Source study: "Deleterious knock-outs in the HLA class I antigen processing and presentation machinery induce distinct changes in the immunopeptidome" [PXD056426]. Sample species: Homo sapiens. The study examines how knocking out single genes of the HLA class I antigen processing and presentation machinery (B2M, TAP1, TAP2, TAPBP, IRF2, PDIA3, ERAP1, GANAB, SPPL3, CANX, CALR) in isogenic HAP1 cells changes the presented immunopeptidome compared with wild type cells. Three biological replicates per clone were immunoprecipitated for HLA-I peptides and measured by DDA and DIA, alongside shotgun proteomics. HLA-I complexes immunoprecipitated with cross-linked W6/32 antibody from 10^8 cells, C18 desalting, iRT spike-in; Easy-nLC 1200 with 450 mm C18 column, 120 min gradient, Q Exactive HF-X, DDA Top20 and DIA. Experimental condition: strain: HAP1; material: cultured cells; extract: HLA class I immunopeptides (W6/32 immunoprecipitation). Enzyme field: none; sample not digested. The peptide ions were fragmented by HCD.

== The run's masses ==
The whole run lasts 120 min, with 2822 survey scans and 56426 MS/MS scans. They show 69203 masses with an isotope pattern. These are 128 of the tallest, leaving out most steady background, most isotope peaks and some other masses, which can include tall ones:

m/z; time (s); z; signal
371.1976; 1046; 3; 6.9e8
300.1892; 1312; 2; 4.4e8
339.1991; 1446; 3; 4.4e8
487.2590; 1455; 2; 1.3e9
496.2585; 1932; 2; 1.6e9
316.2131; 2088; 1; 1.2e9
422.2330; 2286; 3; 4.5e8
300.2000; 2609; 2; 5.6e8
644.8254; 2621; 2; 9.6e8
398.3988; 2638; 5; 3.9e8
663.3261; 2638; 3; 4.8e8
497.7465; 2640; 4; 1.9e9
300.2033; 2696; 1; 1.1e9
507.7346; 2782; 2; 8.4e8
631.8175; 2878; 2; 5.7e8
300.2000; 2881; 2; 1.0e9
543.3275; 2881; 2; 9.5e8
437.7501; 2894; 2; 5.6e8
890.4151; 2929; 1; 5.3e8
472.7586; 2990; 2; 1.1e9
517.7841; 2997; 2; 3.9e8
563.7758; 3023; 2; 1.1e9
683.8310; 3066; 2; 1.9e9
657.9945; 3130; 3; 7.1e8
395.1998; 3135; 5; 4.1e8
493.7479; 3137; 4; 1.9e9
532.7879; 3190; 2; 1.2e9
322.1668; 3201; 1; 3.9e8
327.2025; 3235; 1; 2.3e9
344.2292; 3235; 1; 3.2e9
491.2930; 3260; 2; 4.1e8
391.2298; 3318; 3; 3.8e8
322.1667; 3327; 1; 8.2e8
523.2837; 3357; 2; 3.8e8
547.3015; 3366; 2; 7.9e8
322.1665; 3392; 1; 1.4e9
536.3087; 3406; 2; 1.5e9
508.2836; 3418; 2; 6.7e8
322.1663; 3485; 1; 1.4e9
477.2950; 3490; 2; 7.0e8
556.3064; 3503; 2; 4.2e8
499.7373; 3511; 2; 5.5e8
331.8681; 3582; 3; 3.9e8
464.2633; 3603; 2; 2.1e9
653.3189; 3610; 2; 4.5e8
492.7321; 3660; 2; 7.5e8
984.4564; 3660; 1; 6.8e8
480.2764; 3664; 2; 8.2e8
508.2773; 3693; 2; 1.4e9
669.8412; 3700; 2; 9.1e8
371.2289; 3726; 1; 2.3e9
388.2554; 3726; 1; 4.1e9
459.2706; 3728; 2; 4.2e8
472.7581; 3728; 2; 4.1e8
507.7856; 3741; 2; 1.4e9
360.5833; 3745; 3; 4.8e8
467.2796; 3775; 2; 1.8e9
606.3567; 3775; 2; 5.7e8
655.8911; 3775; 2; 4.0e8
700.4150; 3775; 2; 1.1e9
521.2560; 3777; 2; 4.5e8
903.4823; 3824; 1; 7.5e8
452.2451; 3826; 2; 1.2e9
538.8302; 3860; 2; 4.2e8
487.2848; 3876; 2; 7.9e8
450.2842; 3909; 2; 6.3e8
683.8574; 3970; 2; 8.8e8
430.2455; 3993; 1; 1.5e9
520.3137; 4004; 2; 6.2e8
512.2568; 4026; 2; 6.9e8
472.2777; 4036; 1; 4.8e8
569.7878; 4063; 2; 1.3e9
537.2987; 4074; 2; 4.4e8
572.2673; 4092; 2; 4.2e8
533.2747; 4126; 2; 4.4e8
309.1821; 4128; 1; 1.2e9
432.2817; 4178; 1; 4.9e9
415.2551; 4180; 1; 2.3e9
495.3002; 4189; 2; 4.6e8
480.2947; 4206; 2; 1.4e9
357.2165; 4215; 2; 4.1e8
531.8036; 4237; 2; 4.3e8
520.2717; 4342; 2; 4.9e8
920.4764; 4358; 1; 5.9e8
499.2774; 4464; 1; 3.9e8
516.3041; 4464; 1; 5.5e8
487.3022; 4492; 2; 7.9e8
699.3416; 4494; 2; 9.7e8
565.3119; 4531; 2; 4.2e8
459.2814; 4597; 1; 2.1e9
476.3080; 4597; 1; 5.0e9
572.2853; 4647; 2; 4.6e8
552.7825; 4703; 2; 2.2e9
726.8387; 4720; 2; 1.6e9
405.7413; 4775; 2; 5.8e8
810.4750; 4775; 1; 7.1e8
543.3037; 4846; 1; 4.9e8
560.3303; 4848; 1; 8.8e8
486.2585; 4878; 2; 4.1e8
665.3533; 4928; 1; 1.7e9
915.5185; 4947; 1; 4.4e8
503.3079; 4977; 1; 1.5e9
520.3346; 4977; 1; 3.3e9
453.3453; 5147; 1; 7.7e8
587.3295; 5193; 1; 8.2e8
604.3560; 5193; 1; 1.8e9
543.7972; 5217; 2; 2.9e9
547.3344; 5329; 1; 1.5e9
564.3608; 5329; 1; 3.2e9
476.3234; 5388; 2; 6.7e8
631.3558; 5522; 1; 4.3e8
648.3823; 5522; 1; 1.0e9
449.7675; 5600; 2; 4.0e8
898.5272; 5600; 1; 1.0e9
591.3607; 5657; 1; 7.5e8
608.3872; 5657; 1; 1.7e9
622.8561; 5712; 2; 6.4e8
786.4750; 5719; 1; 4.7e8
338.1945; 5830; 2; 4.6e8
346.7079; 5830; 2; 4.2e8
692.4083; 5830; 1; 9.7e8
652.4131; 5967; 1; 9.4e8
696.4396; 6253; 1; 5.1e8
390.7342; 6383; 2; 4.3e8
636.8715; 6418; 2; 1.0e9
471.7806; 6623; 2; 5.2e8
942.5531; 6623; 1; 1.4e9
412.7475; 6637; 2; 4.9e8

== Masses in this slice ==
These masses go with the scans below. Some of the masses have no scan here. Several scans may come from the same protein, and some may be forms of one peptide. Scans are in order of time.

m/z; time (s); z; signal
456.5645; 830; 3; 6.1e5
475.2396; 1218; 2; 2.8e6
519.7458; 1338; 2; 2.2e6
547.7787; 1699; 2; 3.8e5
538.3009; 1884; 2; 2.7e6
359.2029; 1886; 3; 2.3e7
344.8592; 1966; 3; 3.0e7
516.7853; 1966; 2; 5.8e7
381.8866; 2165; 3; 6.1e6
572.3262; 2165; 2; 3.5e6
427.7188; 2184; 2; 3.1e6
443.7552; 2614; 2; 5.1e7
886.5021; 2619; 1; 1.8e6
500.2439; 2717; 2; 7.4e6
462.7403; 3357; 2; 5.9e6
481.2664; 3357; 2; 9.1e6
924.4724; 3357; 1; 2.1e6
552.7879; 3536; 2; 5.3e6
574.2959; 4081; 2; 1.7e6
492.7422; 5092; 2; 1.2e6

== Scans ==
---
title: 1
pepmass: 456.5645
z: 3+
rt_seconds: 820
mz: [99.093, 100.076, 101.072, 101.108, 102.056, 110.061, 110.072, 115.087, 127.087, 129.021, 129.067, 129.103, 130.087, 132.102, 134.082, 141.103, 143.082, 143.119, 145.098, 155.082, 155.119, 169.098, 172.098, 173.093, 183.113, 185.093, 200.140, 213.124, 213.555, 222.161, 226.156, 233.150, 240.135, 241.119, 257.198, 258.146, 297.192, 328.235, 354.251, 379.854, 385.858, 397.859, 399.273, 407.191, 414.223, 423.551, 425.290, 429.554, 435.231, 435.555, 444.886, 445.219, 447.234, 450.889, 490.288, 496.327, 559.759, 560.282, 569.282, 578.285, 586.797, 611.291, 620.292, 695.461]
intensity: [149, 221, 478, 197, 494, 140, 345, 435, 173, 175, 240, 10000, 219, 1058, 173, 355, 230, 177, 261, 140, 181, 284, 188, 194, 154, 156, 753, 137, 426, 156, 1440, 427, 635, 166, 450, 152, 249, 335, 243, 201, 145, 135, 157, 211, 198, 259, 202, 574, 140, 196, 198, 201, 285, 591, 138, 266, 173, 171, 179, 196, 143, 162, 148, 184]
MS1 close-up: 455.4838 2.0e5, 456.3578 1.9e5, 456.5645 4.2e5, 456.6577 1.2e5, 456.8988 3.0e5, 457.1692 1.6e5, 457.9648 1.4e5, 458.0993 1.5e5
Ranked matches:
1. KEKEESM[Oxidation]KETL - 90%
Peak labels: 132.102 -> y1; 233.150 -> y2; 490.288 -> y4; 620.292 -> y10++; 258.146 -> b2; 611.291 -> y10-H2O++; 240.135 -> b2-H2O; 241.119 -> b2-NH3; 559.759 -> b9-NH3++; 101.108 -> a1; 435.231 -> p-CH4SO+++; 450.889 -> p-NH3+++; 102.056 -> Imm-E

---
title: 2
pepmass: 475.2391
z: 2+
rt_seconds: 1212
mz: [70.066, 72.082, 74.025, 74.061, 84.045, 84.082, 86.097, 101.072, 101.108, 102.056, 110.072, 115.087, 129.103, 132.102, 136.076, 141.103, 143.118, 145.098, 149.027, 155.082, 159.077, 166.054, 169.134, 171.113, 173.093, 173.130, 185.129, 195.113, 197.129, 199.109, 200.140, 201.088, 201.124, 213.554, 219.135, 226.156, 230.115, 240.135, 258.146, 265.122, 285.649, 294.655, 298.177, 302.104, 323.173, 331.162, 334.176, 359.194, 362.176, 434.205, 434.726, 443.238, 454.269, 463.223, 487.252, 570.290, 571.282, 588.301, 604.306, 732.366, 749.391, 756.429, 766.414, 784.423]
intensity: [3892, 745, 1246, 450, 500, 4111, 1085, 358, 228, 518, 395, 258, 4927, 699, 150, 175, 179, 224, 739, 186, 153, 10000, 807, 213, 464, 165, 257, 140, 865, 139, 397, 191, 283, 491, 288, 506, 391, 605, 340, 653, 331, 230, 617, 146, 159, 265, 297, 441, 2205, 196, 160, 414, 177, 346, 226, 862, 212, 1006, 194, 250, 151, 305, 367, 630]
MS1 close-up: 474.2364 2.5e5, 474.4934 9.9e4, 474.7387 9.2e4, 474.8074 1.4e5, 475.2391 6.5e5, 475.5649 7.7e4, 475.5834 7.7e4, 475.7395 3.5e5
Ranked matches:
1. KETQTPVM[Oxidation] - 99%
Peak labels: 166.054 -> y1; 265.122 -> y2; 362.176 -> y3; 463.223 -> y4; 258.146 -> b2; 359.194 -> b3; 487.252 -> b4; 588.301 -> b5; 294.655 -> b5++; 784.423 -> b7; 201.124 -> y2-CH4SO; 298.177 -> y3-CH4SO; 240.135 -> b2-H2O; 570.290 -> b5-H2O; 285.649 -> b5-H2O++; 334.176 -> b6-H2O++; 766.414 -> b7-H2O; 101.108 -> a1; 756.429 -> a7; 443.238 -> p-CH4SO++; 169.134 -> int. PV-CO; 171.113 -> int. TP-CO; 197.129 -> int. PV; 199.109 -> int. TP; 230.115 -> int. TQ; 331.162 -> int. TQT; 70.066 -> Imm-P; 72.082 -> Imm-V; 74.061 -> Imm-T; 84.045 -> Imm-E-H2O; 84.082 -> Imm-K-NH3; 101.072 -> Imm-Q; 102.056 -> Imm-E

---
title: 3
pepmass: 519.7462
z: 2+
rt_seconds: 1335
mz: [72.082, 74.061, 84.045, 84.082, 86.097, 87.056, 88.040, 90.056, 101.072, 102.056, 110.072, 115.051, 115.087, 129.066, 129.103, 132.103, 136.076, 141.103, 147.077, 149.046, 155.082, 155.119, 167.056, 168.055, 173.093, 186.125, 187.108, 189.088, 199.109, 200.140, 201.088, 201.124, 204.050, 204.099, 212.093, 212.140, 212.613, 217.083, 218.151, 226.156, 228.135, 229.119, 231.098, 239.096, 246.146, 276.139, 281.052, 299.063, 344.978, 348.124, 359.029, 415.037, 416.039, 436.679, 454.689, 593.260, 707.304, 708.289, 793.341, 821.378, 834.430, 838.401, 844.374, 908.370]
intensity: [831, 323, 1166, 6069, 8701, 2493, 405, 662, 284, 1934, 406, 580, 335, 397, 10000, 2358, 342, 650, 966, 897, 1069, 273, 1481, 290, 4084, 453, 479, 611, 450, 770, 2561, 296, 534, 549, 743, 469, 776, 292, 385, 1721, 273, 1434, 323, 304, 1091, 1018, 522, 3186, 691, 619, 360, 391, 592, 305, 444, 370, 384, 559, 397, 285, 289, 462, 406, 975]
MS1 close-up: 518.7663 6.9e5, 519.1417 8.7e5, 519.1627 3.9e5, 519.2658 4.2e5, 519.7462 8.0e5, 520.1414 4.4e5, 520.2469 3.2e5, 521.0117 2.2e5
Ranked matches:
1. AEM[Oxidation]KSTENL - 99%
Peak labels: 132.103 -> y1; 246.146 -> y2; 838.401 -> y7; 201.088 -> b2; 348.124 -> b3; 793.341 -> b7; 228.135 -> y2-H2O; 229.119 -> y2-NH3; 821.378 -> y7-NH3; 173.093 -> a2; 74.061 -> Imm-T; 84.045 -> Imm-E-H2O; 84.082 -> Imm-K-NH3; 86.097 -> Imm-L/I; 87.056 -> Imm-N; 102.056 -> Imm-E

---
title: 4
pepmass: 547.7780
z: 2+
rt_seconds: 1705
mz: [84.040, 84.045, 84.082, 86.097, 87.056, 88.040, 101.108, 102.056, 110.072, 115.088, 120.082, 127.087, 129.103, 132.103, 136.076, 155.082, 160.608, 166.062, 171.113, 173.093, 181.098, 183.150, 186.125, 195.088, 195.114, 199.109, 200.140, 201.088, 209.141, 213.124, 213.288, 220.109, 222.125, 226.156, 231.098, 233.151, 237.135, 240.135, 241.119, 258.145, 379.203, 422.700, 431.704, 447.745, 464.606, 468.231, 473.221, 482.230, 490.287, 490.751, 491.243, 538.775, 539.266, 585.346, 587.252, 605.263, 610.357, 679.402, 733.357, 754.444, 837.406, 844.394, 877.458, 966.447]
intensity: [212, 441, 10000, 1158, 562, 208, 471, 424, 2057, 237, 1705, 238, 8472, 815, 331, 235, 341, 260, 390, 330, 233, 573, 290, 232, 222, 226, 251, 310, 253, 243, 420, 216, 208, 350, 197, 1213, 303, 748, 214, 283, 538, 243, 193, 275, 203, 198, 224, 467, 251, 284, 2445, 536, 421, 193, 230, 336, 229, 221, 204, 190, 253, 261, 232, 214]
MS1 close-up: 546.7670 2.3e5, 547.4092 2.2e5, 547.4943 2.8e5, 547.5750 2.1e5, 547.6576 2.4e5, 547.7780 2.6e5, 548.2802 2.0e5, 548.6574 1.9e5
Compared with scan 1, this peptide measures about 273.13 Da lighter. Shared peaks include scan 1's b2, y1, y2 and y4.
Ranked matches:
1. KEESMKETL - 99%
Peak labels: 132.103 -> y1; 233.151 -> y2; 490.287 -> y4; 837.406 -> y7; 966.447 -> y8; 258.145 -> b2; 605.263 -> b5; 733.357 -> b6; 431.704 -> b7++; 482.230 -> b8++; 237.135 -> y4-NH3++; 240.135 -> b2-H2O; 241.119 -> b2-NH3; 587.252 -> b5-H2O; 844.394 -> b7-H2O; 422.700 -> b7-H2O++; 473.221 -> b8-H2O++; 101.108 -> a1; 538.775 -> p-H2O++; 539.266 -> p-NH3++; 84.045 -> Imm-E-H2O; 84.082 -> Imm-K-NH3; 86.097 -> Imm-L/I; 102.056 -> Imm-E

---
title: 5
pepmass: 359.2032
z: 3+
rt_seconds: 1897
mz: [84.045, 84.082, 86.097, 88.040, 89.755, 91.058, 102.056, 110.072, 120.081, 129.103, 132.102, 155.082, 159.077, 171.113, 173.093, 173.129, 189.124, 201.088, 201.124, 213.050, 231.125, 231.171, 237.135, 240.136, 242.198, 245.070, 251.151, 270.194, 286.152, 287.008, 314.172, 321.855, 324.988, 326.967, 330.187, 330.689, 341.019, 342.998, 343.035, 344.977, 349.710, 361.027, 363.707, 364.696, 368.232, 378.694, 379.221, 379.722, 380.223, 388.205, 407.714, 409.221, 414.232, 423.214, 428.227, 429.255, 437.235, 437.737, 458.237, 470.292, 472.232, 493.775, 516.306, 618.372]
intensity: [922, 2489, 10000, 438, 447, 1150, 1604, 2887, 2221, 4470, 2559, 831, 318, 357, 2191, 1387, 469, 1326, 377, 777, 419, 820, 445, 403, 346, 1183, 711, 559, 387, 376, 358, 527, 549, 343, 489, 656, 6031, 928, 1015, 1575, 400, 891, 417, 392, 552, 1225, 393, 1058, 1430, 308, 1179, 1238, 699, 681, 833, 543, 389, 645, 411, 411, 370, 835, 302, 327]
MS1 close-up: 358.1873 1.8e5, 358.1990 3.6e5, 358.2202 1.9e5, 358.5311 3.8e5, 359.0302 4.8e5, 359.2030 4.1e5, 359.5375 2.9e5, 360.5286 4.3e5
Ranked matches:
1. AEEKHLHVL - 99%
Peak labels: 132.102 -> y1; 231.171 -> y2; 368.232 -> y3; 618.372 -> y5; 201.088 -> b2; 423.214 -> b7++; 429.255 -> y7-H2O++; 493.775 -> y8-H2O++; 173.093 -> a2; 516.306 -> int. KHLH; 84.045 -> Imm-E-H2O; 84.082 -> Imm-K-NH3; 86.097 -> Imm-L/I; 102.056 -> Imm-E; 110.072 -> Imm-H

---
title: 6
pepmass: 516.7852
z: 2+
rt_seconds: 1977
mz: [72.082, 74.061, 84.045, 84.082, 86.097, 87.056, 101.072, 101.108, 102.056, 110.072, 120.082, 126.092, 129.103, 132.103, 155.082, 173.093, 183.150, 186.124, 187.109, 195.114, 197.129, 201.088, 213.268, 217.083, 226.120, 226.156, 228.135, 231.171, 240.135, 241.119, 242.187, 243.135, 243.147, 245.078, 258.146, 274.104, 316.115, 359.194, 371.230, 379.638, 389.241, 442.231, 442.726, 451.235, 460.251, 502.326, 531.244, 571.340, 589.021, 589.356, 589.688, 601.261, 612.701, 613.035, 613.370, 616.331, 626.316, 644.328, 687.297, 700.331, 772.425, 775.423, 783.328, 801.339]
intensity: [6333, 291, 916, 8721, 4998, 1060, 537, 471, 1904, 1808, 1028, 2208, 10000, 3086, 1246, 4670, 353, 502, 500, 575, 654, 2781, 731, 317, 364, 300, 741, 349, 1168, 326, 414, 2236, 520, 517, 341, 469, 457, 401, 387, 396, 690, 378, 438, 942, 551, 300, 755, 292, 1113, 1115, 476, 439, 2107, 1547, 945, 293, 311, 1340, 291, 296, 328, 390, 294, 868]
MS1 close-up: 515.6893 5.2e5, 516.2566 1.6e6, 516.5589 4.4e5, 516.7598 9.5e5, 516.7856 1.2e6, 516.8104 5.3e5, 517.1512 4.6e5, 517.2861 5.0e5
Ranked matches:
1. KETGDIKEL - 99%
Peak labels: 132.103 -> y1; 389.241 -> y3; 502.326 -> y4; 775.423 -> y7; 258.146 -> b2; 359.194 -> b3; 531.244 -> b5; 644.328 -> b6; 772.425 -> b7; 451.235 -> b8++; 243.135 -> y2-H2O; 371.230 -> y3-H2O; 240.135 -> b2-H2O; 241.119 -> b2-NH3; 626.316 -> b6-H2O; 442.231 -> b8-H2O++; 442.726 -> b8-NH3++; 101.108 -> a1; 616.331 -> a6; 274.104 -> int. TGD; 74.061 -> Imm-T; 84.045 -> Imm-E-H2O; 84.082 -> Imm-K-NH3; 86.097 -> Imm-L/I; 102.056 -> Imm-E

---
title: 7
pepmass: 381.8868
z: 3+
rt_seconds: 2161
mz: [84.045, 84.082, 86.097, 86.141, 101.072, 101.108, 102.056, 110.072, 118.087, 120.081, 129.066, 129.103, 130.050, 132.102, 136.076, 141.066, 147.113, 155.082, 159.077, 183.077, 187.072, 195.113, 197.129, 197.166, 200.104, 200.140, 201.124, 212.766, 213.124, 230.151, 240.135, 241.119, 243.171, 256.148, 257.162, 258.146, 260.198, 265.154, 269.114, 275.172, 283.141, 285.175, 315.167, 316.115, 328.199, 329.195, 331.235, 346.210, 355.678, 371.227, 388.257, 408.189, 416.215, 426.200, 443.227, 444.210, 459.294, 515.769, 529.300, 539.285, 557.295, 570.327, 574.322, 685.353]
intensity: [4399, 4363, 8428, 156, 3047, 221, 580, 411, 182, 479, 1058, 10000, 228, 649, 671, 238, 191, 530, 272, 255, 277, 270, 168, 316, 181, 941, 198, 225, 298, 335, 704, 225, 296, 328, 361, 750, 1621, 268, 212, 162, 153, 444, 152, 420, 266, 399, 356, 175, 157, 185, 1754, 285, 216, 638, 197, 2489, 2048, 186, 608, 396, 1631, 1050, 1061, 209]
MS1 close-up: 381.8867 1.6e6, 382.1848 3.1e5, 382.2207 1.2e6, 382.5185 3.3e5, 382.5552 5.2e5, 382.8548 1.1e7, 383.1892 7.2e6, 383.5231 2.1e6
Ranked matches:
1. KEGEIQAGAKL - 99%
Peak labels: 132.102 -> y1; 260.198 -> y2; 331.235 -> y3; 388.257 -> y4; 459.294 -> y5; 230.151 -> y5++; 258.146 -> b2; 315.167 -> b3; 444.210 -> b4; 557.295 -> b5; 685.353 -> b6; 243.171 -> y2-NH3; 371.227 -> y4-NH3; 570.327 -> y6-NH3; 240.135 -> b2-H2O; 241.119 -> b2-NH3; 426.200 -> b4-H2O; 539.285 -> b5-H2O; 101.108 -> a1; 416.215 -> a4; 529.300 -> a5; 129.066 -> int. AG; 159.077 -> int. EG-CO; 187.072 -> int. EG; 200.104 -> int. QA; 200.140 -> int. AK; 257.162 -> int. GAK; 316.115 -> int. EGE; 328.199 -> int. AGAK; 84.045 -> Imm-E-H2O; 84.082 -> Imm-K-NH3; 86.097 -> Imm-L/I; 101.072 -> Imm-Q; 102.056 -> Imm-E

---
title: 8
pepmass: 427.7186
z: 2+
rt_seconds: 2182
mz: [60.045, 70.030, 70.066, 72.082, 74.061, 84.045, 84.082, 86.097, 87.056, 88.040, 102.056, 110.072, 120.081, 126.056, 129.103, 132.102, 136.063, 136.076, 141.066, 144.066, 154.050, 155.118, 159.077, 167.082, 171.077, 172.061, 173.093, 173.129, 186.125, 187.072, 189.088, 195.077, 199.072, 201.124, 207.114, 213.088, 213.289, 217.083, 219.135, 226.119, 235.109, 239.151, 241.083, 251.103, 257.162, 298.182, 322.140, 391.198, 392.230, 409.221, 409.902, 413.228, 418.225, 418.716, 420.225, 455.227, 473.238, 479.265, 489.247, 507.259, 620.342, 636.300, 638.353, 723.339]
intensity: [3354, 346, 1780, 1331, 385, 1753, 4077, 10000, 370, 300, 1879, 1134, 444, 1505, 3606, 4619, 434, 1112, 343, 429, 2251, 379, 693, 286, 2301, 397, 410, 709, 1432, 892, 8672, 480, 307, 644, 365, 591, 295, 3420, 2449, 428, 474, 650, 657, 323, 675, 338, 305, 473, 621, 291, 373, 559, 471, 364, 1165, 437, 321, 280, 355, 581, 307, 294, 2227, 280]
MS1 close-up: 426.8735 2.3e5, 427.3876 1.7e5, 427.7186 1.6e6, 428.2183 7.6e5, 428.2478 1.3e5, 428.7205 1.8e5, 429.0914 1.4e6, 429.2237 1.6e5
Ranked matches:
1. SEGKAYSL - 98%
Peak labels: 132.102 -> y1; 219.135 -> y2; 638.353 -> y6; 217.083 -> b2; 473.238 -> b5; 636.300 -> b6; 723.339 -> b7; 201.124 -> y2-H2O; 620.342 -> y6-H2O; 199.072 -> b2-H2O; 455.227 -> b5-H2O; 60.045 -> a1; 189.088 -> a2; 418.716 -> p-H2O++; 159.077 -> int. EG-CO; 186.125 -> int. GK; 187.072 -> int. EG; 207.114 -> int. AY-CO; 235.109 -> int. AY; 251.103 -> int. YS; 257.162 -> int. GKA; 322.140 -> int. AYS; 420.225 -> int. GKAY; 84.045 -> Imm-E-H2O; 84.082 -> Imm-K-NH3; 86.097 -> Imm-L/I; 102.056 -> Imm-E; 136.076 -> Imm-Y

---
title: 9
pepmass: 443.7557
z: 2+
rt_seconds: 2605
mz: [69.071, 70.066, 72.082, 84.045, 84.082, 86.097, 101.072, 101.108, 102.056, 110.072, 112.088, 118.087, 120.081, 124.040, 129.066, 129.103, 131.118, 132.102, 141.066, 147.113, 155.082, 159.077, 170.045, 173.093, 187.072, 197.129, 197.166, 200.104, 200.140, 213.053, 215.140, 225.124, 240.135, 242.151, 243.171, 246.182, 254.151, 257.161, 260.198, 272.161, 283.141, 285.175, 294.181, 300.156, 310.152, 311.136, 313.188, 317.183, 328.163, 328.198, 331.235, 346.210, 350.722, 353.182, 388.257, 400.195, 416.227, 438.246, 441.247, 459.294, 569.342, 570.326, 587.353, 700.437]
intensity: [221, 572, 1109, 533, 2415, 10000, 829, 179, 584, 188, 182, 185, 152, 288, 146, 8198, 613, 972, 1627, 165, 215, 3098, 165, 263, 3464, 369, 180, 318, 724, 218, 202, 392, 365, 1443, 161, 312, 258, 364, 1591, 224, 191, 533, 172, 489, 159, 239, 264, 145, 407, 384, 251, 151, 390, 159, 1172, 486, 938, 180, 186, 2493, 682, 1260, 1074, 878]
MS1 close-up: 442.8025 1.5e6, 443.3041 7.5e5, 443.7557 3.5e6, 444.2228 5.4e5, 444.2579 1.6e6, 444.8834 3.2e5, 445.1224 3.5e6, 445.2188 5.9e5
Compared with scan 7, this peptide measures about 257.14 Da lighter. The peaks in common include that scan's y1, y2, y3, y4 and y5. Shifted by that mass: scan 7's b4 to 187.072 (b2 here), b5 to 300.156 (b3 here).
Ranked matches:
1. GEIQAGAKL - 99%
Peak labels: 132.102 -> y1; 260.198 -> y2; 331.235 -> y3; 388.257 -> y4; 459.294 -> y5; 587.353 -> y6; 294.181 -> y6++; 700.437 -> y7; 350.722 -> y7++; 187.072 -> b2; 300.156 -> b3; 243.171 -> y2-NH3; 570.326 -> y6-NH3; 159.077 -> a2; 272.161 -> a3; 129.066 -> int. AG; 200.104 -> int. QA; 200.140 -> int. AK; 242.151 -> int. IQ; 257.161 -> int. GAK; 313.188 -> int. IQA; 328.163 -> int. QAGA; 328.198 -> int. AGAK; 84.045 -> Imm-E-H2O; 84.082 -> Imm-K-NH3; 86.097 -> Imm-L/I; 101.072 -> Imm-Q; 101.108 -> Imm-K; 102.056 -> Imm-E

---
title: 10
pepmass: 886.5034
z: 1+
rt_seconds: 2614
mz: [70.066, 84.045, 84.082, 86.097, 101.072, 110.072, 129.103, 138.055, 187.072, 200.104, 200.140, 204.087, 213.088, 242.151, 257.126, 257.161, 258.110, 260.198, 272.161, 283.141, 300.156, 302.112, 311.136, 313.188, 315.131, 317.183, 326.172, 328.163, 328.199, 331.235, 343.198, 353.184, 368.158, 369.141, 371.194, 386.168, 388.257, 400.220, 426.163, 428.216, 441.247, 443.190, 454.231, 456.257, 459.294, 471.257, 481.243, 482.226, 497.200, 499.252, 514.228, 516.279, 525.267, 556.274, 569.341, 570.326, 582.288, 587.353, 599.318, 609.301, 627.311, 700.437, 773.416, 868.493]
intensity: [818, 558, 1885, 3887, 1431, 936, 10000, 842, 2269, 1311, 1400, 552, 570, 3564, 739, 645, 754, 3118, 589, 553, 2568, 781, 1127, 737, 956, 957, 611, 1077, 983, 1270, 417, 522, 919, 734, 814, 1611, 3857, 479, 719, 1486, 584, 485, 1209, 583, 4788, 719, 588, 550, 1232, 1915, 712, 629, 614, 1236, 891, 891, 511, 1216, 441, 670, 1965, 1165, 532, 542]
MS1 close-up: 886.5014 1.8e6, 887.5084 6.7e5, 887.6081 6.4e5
The same neutral mass as scan 9, at another charge and at about the same time. Recurring here: that scan's b2, b3, y2, y3, y4, y5, y6 and y7.
Ranked matches:
1. GEIQAGAKL - 99%
Peak labels: 260.198 -> y2; 331.235 -> y3; 388.257 -> y4; 459.294 -> y5; 587.353 -> y6; 700.437 -> y7; 187.072 -> b2; 300.156 -> b3; 428.216 -> b4; 499.252 -> b5; 556.274 -> b6; 627.311 -> b7; 570.326 -> y6-NH3; 481.243 -> b5-H2O; 482.226 -> b5-NH3; 609.301 -> b7-H2O; 272.161 -> a3; 400.220 -> a4; 471.257 -> a5; 599.318 -> a7; 868.493 -> p-H2O; 200.104 -> int. QA; 200.140 -> int. AK; 242.151 -> int. IQ; 257.126 -> int. QAG; 257.161 -> int. GAK; 313.188 -> int. IQA; 328.163 -> int. QAGA; 328.199 -> int. AGAK; 353.184 -> int. EIQ-H2O; 371.194 -> int. EIQ; 84.045 -> Imm-E-H2O; 84.082 -> Imm-K-NH3; 86.097 -> Imm-L/I; 101.072 -> Imm-Q

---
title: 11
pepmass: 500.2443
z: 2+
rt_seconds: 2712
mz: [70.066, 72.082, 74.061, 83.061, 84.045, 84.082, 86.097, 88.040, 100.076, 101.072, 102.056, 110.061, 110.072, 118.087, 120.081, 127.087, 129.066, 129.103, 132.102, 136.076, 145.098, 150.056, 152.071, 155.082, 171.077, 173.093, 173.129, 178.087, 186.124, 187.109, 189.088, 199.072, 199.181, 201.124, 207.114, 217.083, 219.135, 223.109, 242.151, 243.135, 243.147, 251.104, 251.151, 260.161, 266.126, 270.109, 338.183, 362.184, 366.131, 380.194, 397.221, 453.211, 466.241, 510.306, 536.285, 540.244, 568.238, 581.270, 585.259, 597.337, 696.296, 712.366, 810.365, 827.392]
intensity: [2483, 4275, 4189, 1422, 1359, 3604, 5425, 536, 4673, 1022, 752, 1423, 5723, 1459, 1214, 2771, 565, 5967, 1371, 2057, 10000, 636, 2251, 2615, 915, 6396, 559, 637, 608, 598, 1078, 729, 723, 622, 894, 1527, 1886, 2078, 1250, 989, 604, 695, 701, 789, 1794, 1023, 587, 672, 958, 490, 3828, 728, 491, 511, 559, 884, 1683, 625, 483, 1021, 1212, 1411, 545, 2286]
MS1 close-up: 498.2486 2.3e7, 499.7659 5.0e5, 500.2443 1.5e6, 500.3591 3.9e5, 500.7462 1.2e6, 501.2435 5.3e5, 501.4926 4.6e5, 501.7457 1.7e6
Ranked matches:
1. ATDDSLHQL - 99%
Peak labels: 132.102 -> y1; 260.161 -> y2; 397.221 -> y3; 510.306 -> y4; 597.337 -> y5; 712.366 -> y6; 827.392 -> y7; 173.093 -> b2; 242.151 -> y2-H2O; 243.135 -> y2-NH3; 380.194 -> y3-NH3; 810.365 -> y7-NH3; 155.082 -> b2-H2O; 270.109 -> b3-H2O; 585.259 -> b6-H2O; 145.098 -> a2; 338.183 -> int. SLH; 453.211 -> int. DSLH; 466.241 -> int. SLHQ; 74.061 -> Imm-T; 84.045 -> Imm-Q-NH3; 86.097 -> Imm-L/I; 88.040 -> Imm-D; 101.072 -> Imm-Q; 110.072 -> Imm-H

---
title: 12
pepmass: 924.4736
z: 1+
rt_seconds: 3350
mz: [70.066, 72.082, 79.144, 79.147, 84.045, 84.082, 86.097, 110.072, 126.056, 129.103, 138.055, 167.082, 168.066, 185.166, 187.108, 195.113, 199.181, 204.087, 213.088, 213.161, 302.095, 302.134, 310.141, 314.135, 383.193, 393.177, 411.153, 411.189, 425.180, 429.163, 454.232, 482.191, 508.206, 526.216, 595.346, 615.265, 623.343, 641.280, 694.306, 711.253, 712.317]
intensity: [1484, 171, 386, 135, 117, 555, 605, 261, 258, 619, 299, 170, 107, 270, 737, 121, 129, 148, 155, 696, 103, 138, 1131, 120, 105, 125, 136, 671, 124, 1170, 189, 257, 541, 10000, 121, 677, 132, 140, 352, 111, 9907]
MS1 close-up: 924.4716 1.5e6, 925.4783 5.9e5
Ranked matches:
1. VLPPDTDPA - 98%
Peak labels: 187.108 -> y2; 302.134 -> y3; 615.265 -> y6; 712.317 -> y7; 213.161 -> b2; 623.343 -> b6; 694.306 -> y7-H2O; 185.166 -> a2; 595.346 -> a6; 195.113 -> int. PP; 213.088 -> int. PD; 310.141 -> int. PPD; 314.135 -> int. PDT; 411.189 -> int. PPDT; 429.163 -> int. PDTD; 526.216 -> int. PPDTD; 70.066 -> Imm-P; 72.082 -> Imm-V; 86.097 -> Imm-L/I

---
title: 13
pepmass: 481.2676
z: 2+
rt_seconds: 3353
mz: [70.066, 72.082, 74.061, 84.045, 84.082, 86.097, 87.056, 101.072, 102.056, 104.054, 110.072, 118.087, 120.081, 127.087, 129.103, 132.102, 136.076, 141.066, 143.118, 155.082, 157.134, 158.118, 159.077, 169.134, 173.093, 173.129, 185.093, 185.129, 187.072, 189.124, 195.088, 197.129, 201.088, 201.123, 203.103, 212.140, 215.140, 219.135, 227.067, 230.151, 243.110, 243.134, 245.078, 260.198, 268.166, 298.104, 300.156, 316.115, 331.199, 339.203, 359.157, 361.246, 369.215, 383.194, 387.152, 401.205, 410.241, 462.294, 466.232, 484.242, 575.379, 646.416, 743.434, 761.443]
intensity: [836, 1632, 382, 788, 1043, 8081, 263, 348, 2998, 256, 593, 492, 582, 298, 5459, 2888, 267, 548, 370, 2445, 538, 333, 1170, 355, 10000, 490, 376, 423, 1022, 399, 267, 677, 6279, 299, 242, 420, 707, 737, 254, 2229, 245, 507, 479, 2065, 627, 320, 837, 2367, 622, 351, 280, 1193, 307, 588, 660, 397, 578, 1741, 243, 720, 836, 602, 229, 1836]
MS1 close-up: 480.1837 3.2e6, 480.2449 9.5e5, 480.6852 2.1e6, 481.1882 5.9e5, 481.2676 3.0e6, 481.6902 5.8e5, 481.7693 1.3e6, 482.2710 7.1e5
Ranked matches:
1. AEDALTTKL - 99%
Peak labels: 132.102 -> y1; 260.198 -> y2; 361.246 -> y3; 462.294 -> y4; 575.379 -> y5; 646.416 -> y6; 761.443 -> y7; 201.088 -> b2; 316.115 -> b3; 387.152 -> b4; 743.434 -> y7-H2O; 298.104 -> b3-H2O; 173.093 -> a2; 359.157 -> a4; 157.134 -> int. AL-CO; 159.077 -> int. DA-CO; 185.093 -> int. TT-H2O; 185.129 -> int. AL; 187.072 -> int. DA; 197.129 -> int. LT-H2O; 203.103 -> int. TT; 212.140 -> int. TK-H2O; 215.140 -> int. LT; 227.067 -> int. ED-H2O; 230.151 -> int. TK; 245.078 -> int. ED; 300.156 -> int. DAL; 331.199 -> int. TTK; 401.205 -> int. DALT; 74.061 -> Imm-T; 84.045 -> Imm-E-H2O; 84.082 -> Imm-K-NH3; 86.097 -> Imm-L/I; 102.056 -> Imm-E

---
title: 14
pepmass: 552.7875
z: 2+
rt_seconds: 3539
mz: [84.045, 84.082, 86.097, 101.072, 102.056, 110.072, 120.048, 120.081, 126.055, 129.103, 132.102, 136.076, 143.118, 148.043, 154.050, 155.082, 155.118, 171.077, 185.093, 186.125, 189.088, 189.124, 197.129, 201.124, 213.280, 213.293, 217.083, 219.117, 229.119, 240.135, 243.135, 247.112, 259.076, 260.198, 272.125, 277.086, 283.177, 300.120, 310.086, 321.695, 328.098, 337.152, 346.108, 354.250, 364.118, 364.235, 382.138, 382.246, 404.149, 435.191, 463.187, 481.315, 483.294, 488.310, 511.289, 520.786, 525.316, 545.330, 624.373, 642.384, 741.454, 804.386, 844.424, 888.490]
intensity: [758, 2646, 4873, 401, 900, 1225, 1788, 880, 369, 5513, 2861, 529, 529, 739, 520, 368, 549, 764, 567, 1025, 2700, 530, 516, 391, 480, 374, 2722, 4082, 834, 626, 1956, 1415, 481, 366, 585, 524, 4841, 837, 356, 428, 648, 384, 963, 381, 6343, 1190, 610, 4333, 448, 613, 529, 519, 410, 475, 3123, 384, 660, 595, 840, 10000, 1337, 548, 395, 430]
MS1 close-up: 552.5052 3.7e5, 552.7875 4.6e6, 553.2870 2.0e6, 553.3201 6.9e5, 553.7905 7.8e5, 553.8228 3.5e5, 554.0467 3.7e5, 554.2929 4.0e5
Ranked matches:
1. SEM[Oxidation]VPGKVEL - 99%
Peak labels: 132.102 -> y1; 488.310 -> y4; 545.330 -> y5; 642.384 -> y6; 321.695 -> y6++; 741.454 -> y7; 888.490 -> y8; 217.083 -> b2; 364.118 -> b3; 463.187 -> b4; 844.424 -> b8; 243.135 -> y2-H2O; 624.373 -> y6-H2O; 300.120 -> b3-CH4SO; 346.108 -> b3-H2O; 189.088 -> a2; 435.191 -> a4; 520.786 -> p-CH4SO++; 155.082 -> int. PG; 186.125 -> int. GK; 197.129 -> int. VP; 201.124 -> int. VE-CO; 219.117 -> int. M[Oxidation]V-CO; 229.119 -> int. VE; 247.112 -> int. M[Oxidation]V; 259.076 -> int. EM[Oxidation]-H2O; 277.086 -> int. EM[Oxidation]; 283.177 -> int. PGK; 382.246 -> int. VPGK; 511.289 -> int. PGKVE; 84.045 -> Imm-E-H2O; 84.082 -> Imm-K-NH3; 86.097 -> Imm-L/I; 102.056 -> Imm-E

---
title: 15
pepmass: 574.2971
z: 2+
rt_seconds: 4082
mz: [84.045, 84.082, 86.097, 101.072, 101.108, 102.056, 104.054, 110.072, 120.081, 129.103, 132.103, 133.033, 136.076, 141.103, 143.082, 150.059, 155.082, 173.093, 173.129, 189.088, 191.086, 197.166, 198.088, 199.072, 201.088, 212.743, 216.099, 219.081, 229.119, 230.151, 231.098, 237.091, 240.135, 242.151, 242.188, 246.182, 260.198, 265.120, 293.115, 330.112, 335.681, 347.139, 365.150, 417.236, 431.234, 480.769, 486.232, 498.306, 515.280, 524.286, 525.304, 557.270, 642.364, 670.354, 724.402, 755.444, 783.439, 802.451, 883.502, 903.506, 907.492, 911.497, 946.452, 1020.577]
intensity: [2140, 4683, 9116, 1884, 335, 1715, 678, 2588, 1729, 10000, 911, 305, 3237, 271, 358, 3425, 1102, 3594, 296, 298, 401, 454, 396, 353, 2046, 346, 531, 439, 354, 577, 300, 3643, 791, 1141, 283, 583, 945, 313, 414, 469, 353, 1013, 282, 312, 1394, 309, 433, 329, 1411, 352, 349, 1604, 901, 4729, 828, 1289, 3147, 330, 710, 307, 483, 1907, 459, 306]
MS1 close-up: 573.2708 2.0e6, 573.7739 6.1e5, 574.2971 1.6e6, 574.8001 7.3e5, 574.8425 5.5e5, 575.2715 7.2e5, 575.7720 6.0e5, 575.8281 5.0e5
Ranked matches:
1. REAEALLQSM - 99%
Peak labels: 150.059 -> y1; 237.091 -> y2; 365.150 -> y3; 486.232 -> b4; 557.270 -> b5; 670.354 -> b6; 335.681 -> b6++; 783.439 -> b7; 911.497 -> b8; 219.081 -> y2-H2O; 347.139 -> y3-H2O; 642.364 -> a6; 755.444 -> a7; 883.502 -> a8; 84.045 -> Imm-E-H2O; 86.097 -> Imm-L/I; 101.072 -> Imm-Q; 102.056 -> Imm-E; 104.054 -> Imm-M

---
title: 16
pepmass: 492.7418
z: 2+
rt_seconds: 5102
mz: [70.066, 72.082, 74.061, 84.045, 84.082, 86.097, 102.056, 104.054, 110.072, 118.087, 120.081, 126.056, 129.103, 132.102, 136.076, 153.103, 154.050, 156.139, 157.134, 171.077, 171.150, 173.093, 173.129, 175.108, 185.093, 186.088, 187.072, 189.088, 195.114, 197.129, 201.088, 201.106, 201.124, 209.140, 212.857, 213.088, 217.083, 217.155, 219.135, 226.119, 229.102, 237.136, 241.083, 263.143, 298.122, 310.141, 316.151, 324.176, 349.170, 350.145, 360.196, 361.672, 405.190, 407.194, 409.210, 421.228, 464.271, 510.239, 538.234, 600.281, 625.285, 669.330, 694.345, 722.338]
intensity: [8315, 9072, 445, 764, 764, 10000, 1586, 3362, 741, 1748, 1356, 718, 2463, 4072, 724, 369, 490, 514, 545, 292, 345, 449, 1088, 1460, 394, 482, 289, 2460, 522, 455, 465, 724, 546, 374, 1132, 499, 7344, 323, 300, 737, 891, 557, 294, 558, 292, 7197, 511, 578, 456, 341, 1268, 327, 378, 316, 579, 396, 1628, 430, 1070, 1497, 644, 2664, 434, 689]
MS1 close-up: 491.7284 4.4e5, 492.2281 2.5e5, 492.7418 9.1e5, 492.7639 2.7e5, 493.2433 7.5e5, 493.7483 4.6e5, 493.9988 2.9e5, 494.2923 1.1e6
Ranked matches:
1. SEVPPDPML - 99%
Peak labels: 132.102 -> y1; 263.143 -> y2; 360.196 -> y3; 669.330 -> y6; 217.083 -> b2; 316.151 -> b3; 625.285 -> b6; 722.338 -> b7; 189.088 -> a2; 694.345 -> a7; 185.093 -> int. PD-CO; 195.114 -> int. PP; 197.129 -> int. VP; 201.106 -> int. PM-CO; 213.088 -> int. PD; 229.102 -> int. PM; 310.141 -> int. PPD; 407.194 -> int. PPDP; 409.210 -> int. VPPD; 538.234 -> int. PPDPM; 70.066 -> Imm-P; 72.082 -> Imm-V; 84.045 -> Imm-E-H2O; 86.097 -> Imm-L/I; 102.056 -> Imm-E; 104.054 -> Imm-M

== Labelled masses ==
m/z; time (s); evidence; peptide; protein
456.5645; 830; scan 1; KEKEESM[Oxidation]KETL; DHRS4 (or a close relative)
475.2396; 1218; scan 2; KETQTPVM[Oxidation]; DYNC1I2
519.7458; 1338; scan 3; AEM[Oxidation]KSTENL; ZGRF1
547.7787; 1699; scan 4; KEESMKETL; DHRS4 (or a close relative)
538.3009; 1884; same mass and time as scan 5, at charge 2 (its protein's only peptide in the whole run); AEEKHLHVL; RDH11 (rests on one peptide)
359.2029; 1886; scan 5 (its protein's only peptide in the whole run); AEEKHLHVL; RDH11 (rests on one peptide)
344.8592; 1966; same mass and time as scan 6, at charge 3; KETGDIKEL; SQLE
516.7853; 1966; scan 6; KETGDIKEL; SQLE
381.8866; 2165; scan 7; KEGEIQAGAKL; DYNC1I2
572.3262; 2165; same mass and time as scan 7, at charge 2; KEGEIQAGAKL; DYNC1I2
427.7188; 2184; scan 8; SEGKAYSL; RCC1
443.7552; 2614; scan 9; GEIQAGAKL; DYNC1I2
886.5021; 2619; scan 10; GEIQAGAKL; DYNC1I2
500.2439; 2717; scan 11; ATDDSLHQL; SQLE
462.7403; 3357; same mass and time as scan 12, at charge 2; VLPPDTDPA; NAPRT
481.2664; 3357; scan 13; AEDALTTKL; CRYM
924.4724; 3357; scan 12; VLPPDTDPA; NAPRT
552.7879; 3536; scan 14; SEM[Oxidation]VPGKVEL; RCC1
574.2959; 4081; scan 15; REAEALLQSM; DYNC1I2
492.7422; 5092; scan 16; SEVPPDPML; NAPRT

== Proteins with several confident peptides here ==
- Scans 1 and 4: 2 peptides of Dehydrogenase/reductase SDR family member 4 (DHRS4, Q9BTZ2). These scans cover residues 227-237 of its 278 residues. Each could also come from a close relative.
- Scans 2, 7, 9, 10 and 15: 4 peptides of Cytoplasmic dynein 1 intermediate chain 2 (DYNC1I2, Q13409). These scans cover residues 58-67, 158-165 and 255-265 of its 638 residues.
- Scans 6 and 11: 2 peptides of Squalene monooxygenase (SQLE, Q14534). These scans cover residues 268-276 and 479-487 of its 574 residues.
- Scans 8 and 14: 2 peptides of Regulator of chromosome condensation (RCC1, P18754). These scans cover residues 108-117 and 311-318 of its 421 residues.
- Scans 12 and 16: 2 peptides of Nicotinate phosphoribosyltransferase (NAPRT, Q6XQN6). These scans cover residues 83-91 and 222-230 of its 538 residues.